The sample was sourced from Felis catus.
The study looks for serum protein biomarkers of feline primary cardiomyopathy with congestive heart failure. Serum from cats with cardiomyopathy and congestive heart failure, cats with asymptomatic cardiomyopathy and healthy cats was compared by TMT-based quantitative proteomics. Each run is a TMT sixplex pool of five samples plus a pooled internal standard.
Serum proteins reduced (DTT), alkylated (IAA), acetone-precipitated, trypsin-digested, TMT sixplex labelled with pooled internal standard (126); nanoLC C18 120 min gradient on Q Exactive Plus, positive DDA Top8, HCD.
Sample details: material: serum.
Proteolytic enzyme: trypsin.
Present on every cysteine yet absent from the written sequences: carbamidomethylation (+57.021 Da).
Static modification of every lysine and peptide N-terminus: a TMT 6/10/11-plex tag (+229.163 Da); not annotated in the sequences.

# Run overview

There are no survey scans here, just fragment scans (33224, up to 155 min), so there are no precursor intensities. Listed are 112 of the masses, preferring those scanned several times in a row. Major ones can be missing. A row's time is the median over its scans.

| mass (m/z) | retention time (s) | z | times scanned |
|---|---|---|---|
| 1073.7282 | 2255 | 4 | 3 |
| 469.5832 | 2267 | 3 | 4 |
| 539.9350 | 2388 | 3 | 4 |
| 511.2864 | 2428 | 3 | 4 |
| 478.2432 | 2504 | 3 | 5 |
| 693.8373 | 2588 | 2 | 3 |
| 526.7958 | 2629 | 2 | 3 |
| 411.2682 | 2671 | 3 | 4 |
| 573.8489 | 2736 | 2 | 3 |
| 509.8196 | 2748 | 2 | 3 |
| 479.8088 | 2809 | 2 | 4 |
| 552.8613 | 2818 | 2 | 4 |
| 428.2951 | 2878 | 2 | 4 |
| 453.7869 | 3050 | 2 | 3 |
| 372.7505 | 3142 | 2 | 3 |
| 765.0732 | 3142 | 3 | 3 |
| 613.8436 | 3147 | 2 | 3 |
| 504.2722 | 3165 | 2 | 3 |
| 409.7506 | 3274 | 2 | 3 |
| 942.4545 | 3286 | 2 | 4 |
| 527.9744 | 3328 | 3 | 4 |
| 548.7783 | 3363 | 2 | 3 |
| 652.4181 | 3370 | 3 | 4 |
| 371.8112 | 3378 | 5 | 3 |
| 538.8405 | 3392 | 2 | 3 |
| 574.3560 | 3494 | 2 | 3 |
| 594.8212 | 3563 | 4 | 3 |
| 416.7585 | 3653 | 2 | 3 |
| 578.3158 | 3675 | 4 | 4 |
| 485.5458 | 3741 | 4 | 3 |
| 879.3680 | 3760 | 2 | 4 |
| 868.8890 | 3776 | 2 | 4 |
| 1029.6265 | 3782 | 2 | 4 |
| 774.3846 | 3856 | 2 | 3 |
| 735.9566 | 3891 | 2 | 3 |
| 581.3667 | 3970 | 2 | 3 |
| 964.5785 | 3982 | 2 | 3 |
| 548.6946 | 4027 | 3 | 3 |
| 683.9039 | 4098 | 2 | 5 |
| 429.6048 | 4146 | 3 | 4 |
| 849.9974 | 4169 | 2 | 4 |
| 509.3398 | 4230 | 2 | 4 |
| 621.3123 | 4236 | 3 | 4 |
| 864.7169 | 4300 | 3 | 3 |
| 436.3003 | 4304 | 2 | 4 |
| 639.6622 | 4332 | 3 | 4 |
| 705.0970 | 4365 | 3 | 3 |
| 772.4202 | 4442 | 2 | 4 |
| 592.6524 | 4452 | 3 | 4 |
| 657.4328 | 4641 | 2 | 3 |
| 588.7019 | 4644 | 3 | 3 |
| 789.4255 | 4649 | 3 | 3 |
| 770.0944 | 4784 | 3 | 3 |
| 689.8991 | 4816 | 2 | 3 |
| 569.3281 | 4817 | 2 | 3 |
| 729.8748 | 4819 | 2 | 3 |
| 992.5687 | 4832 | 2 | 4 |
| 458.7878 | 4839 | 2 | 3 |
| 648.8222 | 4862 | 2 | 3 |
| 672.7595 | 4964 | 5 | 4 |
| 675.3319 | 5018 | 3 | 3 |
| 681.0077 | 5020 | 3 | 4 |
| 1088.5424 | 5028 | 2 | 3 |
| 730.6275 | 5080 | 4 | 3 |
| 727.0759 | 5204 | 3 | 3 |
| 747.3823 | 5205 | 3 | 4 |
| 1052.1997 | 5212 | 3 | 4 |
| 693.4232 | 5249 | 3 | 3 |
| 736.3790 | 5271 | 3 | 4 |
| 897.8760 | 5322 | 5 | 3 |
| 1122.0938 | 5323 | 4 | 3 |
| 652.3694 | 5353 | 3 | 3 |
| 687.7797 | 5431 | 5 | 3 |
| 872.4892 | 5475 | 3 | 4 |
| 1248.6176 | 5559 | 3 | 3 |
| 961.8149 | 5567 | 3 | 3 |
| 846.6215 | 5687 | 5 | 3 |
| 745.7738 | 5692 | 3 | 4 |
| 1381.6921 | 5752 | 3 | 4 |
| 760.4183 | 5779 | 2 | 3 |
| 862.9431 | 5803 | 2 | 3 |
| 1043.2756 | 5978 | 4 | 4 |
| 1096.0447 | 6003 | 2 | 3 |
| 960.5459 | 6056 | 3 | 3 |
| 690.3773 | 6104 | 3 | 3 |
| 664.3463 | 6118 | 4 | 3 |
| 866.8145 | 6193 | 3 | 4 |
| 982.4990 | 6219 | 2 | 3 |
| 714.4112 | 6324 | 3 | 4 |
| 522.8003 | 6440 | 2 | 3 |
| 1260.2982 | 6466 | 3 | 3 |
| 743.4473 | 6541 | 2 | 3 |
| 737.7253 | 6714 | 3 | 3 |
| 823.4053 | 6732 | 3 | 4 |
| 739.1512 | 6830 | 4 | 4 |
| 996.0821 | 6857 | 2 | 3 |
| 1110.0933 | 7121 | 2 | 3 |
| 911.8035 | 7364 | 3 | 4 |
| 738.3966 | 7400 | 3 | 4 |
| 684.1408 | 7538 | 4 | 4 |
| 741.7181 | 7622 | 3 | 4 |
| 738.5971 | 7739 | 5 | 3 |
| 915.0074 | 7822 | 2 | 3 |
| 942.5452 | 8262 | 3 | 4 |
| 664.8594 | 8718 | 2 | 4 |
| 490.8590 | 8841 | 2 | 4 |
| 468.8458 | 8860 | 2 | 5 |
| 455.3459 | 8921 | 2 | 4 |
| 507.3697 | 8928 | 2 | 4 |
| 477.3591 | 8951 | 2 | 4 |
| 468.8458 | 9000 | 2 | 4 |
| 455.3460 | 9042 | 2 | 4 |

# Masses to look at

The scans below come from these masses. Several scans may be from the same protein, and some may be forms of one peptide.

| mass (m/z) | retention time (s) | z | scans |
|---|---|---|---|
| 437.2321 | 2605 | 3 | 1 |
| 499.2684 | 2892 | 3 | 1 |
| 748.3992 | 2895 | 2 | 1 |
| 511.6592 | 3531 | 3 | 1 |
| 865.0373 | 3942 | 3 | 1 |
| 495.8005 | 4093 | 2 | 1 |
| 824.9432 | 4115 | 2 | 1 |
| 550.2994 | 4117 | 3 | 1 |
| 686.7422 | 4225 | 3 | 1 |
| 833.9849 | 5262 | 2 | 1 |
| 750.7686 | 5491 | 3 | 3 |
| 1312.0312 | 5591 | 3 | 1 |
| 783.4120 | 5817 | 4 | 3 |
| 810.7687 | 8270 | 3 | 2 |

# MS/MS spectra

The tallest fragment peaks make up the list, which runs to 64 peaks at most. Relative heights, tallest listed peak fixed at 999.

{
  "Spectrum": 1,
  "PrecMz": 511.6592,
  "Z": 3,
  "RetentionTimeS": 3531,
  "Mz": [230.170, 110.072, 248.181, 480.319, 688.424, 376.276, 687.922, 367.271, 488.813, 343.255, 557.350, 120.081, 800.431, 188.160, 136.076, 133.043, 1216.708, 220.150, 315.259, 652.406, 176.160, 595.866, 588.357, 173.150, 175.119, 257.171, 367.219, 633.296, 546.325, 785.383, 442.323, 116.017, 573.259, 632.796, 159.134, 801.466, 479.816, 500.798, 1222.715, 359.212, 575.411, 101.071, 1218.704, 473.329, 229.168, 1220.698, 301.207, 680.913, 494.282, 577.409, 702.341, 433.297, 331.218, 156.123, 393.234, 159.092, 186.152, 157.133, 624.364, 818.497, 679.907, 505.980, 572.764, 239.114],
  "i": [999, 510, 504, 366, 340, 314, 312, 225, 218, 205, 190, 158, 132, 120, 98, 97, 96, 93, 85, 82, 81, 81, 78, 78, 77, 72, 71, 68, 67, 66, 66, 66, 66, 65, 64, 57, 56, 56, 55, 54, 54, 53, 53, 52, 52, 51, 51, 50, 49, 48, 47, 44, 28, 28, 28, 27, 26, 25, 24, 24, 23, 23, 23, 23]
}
ID: LVDQDKK
Conf.: 0.98
Fragment ions: 230.170 (whole tag), 376.276 (y1), 367.271 (y2 2+), 488.813 (y4 2+), 343.255 (b1), 557.350 (b3), 800.431 (b5), 315.259 (a1), 595.866 (y6 2+), 546.325 (y5 2+), 442.323 (b2), 101.071 (Imm-Q), 505.980 (parent-NH3 3+)

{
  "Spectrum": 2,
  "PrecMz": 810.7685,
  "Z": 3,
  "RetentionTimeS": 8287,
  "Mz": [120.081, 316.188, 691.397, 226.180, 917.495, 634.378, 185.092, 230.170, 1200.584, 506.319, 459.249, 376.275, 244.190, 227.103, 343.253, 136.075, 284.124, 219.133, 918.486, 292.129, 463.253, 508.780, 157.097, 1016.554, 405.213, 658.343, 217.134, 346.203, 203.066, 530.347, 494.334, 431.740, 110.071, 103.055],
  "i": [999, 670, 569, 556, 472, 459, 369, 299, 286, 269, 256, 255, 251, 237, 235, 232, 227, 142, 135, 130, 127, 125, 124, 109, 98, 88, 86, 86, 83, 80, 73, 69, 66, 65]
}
ID: IYQGPEVDSVFSGFLVFPSI
Conf.: 0.90
Fragment ions: 120.081 (Imm-F), 316.188 (y3), 691.397 (b4), 917.495 (b6), 634.378 (b3), 185.092 (internal PS), 230.170 (whole tag), 506.319 (b2), 227.103 (internal PE), 343.253 (b1), 136.075 (Imm-Y), 284.124 (internal GPE), 219.133 (y2), 292.129 (internal YQ), 463.253 (y4), 157.097 (internal PS-CO), 1016.554 (b7), 405.213 (internal SGFL), 203.066 (internal DS)

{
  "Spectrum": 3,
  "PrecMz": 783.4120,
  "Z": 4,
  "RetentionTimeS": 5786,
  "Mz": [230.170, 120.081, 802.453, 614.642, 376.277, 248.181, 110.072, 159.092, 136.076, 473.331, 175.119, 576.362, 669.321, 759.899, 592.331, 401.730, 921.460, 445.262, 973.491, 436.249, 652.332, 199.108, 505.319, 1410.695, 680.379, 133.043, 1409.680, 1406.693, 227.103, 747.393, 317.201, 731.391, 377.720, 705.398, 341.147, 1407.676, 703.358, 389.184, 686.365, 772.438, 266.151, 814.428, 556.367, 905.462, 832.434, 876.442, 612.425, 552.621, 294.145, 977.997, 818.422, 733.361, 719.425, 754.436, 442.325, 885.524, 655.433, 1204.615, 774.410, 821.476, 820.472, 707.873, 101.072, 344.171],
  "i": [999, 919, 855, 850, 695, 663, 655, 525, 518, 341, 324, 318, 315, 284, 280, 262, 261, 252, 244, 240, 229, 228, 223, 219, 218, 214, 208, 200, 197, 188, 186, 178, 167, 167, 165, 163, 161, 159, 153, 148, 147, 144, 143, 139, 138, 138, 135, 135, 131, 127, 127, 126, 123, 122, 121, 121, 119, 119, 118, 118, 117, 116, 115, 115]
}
ID: SLSRESSLSHTSSFSASLDVEEVSK at M+3
Conf.: 0.35
Fragment ions: 230.170 (whole tag), 120.081 (Imm-F), 802.453 (b5), 376.277 (y1), 110.072 (Imm-H), 401.730 (b5 2+), 436.249 (b6-H2O 2+), 317.201 (b1), 821.476 (y5 M+1), 820.472 (y5), 707.873 (b11 2+)

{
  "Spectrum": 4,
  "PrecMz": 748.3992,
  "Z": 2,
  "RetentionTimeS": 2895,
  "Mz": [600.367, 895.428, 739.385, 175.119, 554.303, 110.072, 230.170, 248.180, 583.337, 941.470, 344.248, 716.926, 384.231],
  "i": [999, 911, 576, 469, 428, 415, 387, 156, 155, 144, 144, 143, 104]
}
ID: not identified

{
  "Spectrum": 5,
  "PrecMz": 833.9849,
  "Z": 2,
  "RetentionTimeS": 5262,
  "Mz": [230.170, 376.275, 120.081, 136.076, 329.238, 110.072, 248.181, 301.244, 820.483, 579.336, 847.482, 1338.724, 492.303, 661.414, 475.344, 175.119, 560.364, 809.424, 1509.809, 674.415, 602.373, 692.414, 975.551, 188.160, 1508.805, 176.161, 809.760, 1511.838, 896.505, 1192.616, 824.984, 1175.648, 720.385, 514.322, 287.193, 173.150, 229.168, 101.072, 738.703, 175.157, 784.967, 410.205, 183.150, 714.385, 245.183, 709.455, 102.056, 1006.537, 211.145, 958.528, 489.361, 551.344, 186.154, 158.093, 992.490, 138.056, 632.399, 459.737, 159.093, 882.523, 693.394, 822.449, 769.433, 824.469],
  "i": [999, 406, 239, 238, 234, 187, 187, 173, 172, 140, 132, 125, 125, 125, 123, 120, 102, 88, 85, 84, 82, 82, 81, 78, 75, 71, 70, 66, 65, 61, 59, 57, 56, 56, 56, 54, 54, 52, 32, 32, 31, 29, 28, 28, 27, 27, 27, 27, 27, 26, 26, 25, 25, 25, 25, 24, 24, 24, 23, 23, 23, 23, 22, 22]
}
ID: VYSLQWGEVK
Conf.: 0.99
Fragment ions: 230.170 (whole tag), 376.275 (y1), 136.076 (Imm-Y), 329.238 (b1), 301.244 (a1), 820.483 (b5), 579.336 (b3), 847.482 (y5), 1338.724 (y9), 492.303 (b2), 661.414 (y4), 475.344 (y2), 674.415 (b4-H2O), 692.414 (b4), 975.551 (y6), 1192.616 (b8), 824.984 (parent-H2O 2+), 1175.648 (y8), 101.072 (Imm-Q), 102.056 (Imm-E), 1006.537 (b6), 958.528 (y6-NH3), 551.344 (a3), 159.093 (Imm-W)

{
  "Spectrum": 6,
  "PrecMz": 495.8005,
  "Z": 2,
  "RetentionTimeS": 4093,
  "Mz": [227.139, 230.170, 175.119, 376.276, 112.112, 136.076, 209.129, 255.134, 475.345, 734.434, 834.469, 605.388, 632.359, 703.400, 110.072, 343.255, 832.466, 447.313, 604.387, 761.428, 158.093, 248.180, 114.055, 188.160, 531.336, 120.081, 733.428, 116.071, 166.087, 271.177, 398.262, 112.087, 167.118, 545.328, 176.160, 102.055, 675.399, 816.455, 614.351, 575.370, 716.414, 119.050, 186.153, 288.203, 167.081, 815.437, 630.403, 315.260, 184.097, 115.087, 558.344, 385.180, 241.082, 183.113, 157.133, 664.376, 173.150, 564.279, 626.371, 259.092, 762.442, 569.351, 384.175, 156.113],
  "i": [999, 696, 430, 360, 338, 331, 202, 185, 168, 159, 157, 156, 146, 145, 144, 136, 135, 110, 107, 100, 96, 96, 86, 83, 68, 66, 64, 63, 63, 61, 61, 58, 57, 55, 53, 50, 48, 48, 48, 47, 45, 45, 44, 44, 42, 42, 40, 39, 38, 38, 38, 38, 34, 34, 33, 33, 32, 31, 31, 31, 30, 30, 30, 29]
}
ID: PAFSAIR
Conf.: 0.99
Fragment ions: 230.170 (whole tag), 175.119 (y1), 632.359 (b4), 703.400 (b5), 158.093 (y1-NH3), 120.081 (Imm-F), 271.177 (y2-NH3), 398.262 (b2), 112.087 (Imm-R-NH3), 545.328 (b3), 675.399 (a5), 614.351 (b4-H2O), 288.203 (y2), 664.376 (y6)

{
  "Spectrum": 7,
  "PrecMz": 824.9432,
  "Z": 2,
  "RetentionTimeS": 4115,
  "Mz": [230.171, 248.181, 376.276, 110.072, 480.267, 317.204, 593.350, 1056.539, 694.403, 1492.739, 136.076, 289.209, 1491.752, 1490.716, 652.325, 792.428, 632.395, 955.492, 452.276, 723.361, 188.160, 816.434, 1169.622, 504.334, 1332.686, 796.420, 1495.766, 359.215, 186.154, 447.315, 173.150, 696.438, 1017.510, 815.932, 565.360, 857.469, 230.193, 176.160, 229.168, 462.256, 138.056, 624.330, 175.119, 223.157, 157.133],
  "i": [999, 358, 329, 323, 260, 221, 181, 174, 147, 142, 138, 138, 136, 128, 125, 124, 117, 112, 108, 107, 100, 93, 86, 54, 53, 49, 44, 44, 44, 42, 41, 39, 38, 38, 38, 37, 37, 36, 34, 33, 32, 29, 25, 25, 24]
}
ID: SYLTYCQQK
Conf.: 0.99
Fragment ions: 230.171 (whole tag), 376.276 (y1), 480.267 (b2), 317.204 (b1), 593.350 (b3), 1056.539 (y6), 694.403 (b4), 136.076 (Imm-Y), 289.209 (a1), 792.428 (y4), 632.395 (y3), 955.492 (y5), 452.276 (a2), 816.434 (parent-NH3 2+), 1169.622 (y7), 504.334 (y2), 1332.686 (y8), 815.932 (parent-H2O 2+), 565.360 (a3), 857.469 (b5), 462.256 (b2-H2O)

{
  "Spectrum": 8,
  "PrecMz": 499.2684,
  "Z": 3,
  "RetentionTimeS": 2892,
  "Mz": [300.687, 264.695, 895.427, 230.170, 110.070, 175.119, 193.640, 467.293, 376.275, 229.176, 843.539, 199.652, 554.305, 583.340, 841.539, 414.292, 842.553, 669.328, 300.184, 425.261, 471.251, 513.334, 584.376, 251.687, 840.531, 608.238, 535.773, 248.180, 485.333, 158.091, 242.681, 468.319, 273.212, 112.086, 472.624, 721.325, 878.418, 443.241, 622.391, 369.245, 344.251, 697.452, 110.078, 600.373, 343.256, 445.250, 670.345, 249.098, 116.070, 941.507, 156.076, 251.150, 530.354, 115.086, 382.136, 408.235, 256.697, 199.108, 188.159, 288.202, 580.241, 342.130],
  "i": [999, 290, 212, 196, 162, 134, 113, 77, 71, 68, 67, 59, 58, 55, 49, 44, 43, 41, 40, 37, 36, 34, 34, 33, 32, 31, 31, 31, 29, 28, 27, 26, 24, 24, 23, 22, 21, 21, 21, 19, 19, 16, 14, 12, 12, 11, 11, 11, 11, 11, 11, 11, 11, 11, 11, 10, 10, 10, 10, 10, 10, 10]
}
ID: RDVEEWYIR at M+1
Conf.: 0.80
Fragment ions: 300.687 (b3 2+), 895.427 (y6), 230.170 (whole tag), 175.119 (y1), 193.640 (b1 2+), 583.340 (b3-NH3), 608.238 (internal EEWY), 158.091 (y1-NH3), 112.086 (Imm-R-NH3), 878.418 (y6-NH3), 600.373 (b3), 251.150 (b2 2+), 288.202 (y2)

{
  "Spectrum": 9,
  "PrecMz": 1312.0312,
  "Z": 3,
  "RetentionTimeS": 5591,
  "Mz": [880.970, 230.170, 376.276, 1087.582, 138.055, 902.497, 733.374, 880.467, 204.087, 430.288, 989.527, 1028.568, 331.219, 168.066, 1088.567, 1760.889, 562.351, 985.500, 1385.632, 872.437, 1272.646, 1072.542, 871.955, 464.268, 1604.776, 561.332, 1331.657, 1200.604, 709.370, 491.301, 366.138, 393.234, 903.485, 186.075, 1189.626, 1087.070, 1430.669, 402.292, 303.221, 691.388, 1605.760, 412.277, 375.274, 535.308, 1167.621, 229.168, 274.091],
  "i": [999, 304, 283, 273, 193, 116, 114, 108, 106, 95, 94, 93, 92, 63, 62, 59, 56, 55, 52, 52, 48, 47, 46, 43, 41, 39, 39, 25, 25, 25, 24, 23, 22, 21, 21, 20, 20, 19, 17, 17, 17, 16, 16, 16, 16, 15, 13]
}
ID: RAKDENGAICTTEIRPFEPGSSRPSEVN(+0.98)K
Conf.: 0.60
Fragment ions: 880.970 (y14 2+), 230.170 (whole tag), 376.276 (y1), 1087.582 (b15 2+), 1760.889 (y14), 872.437 (y14-NH3 2+), 871.955 (y14-H2O 2+), 491.301 (y2), 903.485 (y6)

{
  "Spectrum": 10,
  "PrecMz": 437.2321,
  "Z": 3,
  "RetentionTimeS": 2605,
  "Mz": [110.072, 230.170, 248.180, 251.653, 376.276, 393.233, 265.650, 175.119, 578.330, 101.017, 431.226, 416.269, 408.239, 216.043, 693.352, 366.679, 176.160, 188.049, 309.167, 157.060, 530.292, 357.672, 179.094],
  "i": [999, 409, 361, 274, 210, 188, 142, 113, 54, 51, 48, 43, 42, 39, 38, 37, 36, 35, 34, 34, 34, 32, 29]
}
ID: YHSDSDK
Conf.: 0.95
Fragment ions: 110.072 (Imm-H), 230.170 (whole tag), 376.276 (y1), 393.233 (b1), 265.650 (b2 2+), 578.330 (y3), 431.226 (parent-H2O 3+), 366.679 (b4 2+), 309.167 (b3 2+), 530.292 (b2), 357.672 (b4-H2O 2+)

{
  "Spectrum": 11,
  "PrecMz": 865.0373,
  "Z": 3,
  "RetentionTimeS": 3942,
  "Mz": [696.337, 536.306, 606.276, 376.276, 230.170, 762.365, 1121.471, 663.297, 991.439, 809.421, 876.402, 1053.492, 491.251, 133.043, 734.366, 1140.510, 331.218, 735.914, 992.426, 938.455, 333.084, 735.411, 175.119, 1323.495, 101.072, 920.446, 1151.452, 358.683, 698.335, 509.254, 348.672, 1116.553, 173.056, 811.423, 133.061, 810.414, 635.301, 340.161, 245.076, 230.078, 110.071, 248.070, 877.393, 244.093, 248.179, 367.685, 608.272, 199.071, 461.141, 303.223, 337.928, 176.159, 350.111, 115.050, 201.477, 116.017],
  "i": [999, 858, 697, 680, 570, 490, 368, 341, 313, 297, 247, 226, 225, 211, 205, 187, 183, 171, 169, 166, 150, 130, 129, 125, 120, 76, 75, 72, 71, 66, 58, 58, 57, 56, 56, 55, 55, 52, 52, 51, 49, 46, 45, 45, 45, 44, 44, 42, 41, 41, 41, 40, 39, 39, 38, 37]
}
ID: TCN(+0.98)GVNDCGDQSDELCCK at M+2
Conf.: 0.90
Fragment ions: 696.337 (y3), 536.306 (y2), 606.276 (b3), 376.276 (y1), 230.170 (whole tag), 762.365 (b5), 663.297 (b4), 991.439 (b7), 809.421 (y4), 876.402 (b6), 1053.492 (y6), 491.251 (b2), 133.043 (Imm-C(cam)), 734.366 (a5), 331.218 (b1), 938.455 (y5), 333.084 (internal CN(+0.98)G), 101.072 (Imm-Q), 920.446 (y5-H2O), 348.672 (y3 2+), 173.056 (internal N(+0.98)G), 635.301 (a4), 340.161 (y3-NH3 2+), 245.076 (internal DE), 230.078 (internal ND), 244.093 (internal DQ), 303.223 (a1)

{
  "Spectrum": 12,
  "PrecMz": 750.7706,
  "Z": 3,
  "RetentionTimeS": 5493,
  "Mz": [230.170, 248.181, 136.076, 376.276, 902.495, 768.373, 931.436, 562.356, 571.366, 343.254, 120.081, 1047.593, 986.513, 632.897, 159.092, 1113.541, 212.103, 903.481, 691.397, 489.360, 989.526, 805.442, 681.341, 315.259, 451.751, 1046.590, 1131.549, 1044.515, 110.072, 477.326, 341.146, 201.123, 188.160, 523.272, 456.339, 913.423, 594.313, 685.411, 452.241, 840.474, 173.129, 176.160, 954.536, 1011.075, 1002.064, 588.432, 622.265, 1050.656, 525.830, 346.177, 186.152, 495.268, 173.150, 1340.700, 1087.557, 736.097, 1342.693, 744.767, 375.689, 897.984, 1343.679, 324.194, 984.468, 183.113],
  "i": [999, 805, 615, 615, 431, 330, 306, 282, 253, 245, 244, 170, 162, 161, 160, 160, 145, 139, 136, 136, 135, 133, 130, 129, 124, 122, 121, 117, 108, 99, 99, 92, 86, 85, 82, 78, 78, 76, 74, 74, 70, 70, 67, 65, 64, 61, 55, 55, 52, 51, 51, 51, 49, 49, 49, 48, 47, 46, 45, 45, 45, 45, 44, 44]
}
ID: ILN(+0.98)CDTITQVKEK
Conf.: 0.35
Fragment ions: 230.170 (whole tag), 376.276 (y1), 571.366 (b3), 343.254 (b1), 315.259 (a1), 456.339 (b2), 840.474 (y10 2+), 954.536 (y12 2+), 744.767 (parent-H2O 3+), 897.984 (y11 2+)

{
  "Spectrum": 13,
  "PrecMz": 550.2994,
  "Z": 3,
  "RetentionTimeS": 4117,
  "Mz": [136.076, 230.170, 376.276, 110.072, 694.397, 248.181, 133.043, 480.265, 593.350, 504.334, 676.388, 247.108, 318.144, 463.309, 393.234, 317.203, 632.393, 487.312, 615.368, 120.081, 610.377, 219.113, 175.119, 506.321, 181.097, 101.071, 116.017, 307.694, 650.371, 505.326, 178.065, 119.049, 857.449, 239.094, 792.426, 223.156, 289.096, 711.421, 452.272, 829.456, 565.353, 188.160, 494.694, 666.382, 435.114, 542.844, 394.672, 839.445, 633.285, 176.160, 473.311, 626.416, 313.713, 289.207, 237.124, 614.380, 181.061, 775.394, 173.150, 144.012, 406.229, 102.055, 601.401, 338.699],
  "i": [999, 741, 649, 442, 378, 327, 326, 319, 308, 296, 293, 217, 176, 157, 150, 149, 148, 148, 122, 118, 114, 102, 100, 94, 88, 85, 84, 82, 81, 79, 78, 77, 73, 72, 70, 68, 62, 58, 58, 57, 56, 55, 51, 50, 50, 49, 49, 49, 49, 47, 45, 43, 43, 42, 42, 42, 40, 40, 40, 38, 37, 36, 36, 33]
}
The same neutral mass as scan 7, at another charge and at about the same time. Shared peaks include scan 7's b1, b2, b3, b4, y1, y2, y3 and y4.
ID: SYLTYCQQK
Conf.: 0.99
Fragment ions: 136.076 (Imm-Y), 230.170 (whole tag), 376.276 (y1), 694.397 (b4), 133.043 (Imm-C(cam)), 480.265 (b2), 593.350 (b3), 504.334 (y2), 676.388 (b4-H2O), 317.203 (b1), 632.393 (y3), 487.312 (y2-NH3), 615.368 (y3-NH3), 101.071 (Imm-Q), 792.426 (y4), 289.096 (internal CQ), 452.272 (a2), 565.353 (a3), 839.445 (b5-H2O), 289.207 (a1), 614.380 (y3-H2O), 775.394 (y4-NH3)

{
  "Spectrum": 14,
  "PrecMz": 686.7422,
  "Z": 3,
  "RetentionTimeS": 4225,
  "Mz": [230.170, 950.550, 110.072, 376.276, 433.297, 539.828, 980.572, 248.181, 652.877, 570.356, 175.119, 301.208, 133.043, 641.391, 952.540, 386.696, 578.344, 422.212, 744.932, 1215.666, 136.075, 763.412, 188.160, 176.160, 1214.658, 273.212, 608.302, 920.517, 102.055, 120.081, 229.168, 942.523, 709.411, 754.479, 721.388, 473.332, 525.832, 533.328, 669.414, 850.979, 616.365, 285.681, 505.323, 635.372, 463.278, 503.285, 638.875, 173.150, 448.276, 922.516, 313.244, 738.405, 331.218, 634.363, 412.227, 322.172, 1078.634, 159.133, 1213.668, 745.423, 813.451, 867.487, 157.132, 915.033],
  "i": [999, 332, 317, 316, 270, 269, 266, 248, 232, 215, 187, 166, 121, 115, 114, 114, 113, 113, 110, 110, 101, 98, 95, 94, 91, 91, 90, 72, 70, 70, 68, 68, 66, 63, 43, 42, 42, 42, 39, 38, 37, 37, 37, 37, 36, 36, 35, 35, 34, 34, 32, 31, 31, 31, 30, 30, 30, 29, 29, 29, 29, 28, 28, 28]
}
ID: AFCLKPEIAHGK
Conf.: 0.75
Fragment ions: 230.170 (whole tag), 110.072 (Imm-H), 376.276 (y1), 433.297 (y2), 539.828 (b5 2+), 980.572 (y7), 652.877 (b7 2+), 570.356 (y3), 301.208 (b1), 133.043 (Imm-C(cam)), 641.391 (y4), 744.932 (b9 2+), 273.212 (a1), 608.302 (b3), 102.055 (Imm-E), 120.081 (Imm-F), 709.411 (b8 2+), 754.479 (y5), 721.388 (b4), 669.414 (y8 2+), 285.681 (y3 2+), 448.276 (b2), 1078.634 (b5), 813.451 (b10 2+)

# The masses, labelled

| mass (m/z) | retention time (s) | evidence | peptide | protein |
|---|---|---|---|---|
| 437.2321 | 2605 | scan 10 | YHSDSDK | Ig-like domain-containing protein (A0ABI7XR15) |
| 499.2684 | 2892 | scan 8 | RDVEEWYIR at M+1 (uncertain) | - |
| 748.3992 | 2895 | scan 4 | unknown | - |
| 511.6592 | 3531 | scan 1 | LVDQDKK | CFI |
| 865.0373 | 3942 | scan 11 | TCN(+0.98)GVNDCGDQSDELCCK at M+2 | CFI |
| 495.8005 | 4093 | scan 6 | PAFSAIR | C1QA |
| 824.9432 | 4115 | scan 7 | SYLTYCQQK | CFI |
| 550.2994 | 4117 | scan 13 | SYLTYCQQK | CFI |
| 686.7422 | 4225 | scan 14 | AFCLKPEIAHGK (uncertain) | - |
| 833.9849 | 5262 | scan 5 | VYSLQWGEVK | CFI |
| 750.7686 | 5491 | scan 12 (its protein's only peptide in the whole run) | ILN(+0.98)CDTITQVKEK (only a guess) | PLXNA4, if the peptide is right (rests on one peptide) |
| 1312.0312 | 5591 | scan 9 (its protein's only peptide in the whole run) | RAKDENGAICTTEIRPFEPGSSRPSEVN(+0.98)K (uncertain) | HIVEP1, if the peptide is right (rests on one peptide) |
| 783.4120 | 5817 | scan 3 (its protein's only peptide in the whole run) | SLSRESSLSHTSSFSASLDVEEVSK at M+3 (only a guess) | HIVEP1, if the peptide is right (rests on one peptide) |
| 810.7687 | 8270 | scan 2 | IYQGPEVDSVFSGFLVFPSI | C1QA |

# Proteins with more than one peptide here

- Scans 1, 5, 7, 11 and 13: 4 peptides of Acrosin (CFI, A0ABI7ZBP8). These scans cover residues 98-106, 148-154, 259-276 and 561-570 of its 663 residues.
- Scans 2 and 6: 2 peptides of Complement C1q subcomponent subunit A (C1QA, A0ABI8A7P4). These scans cover residues 149-155 and 260-279 of its 279 residues.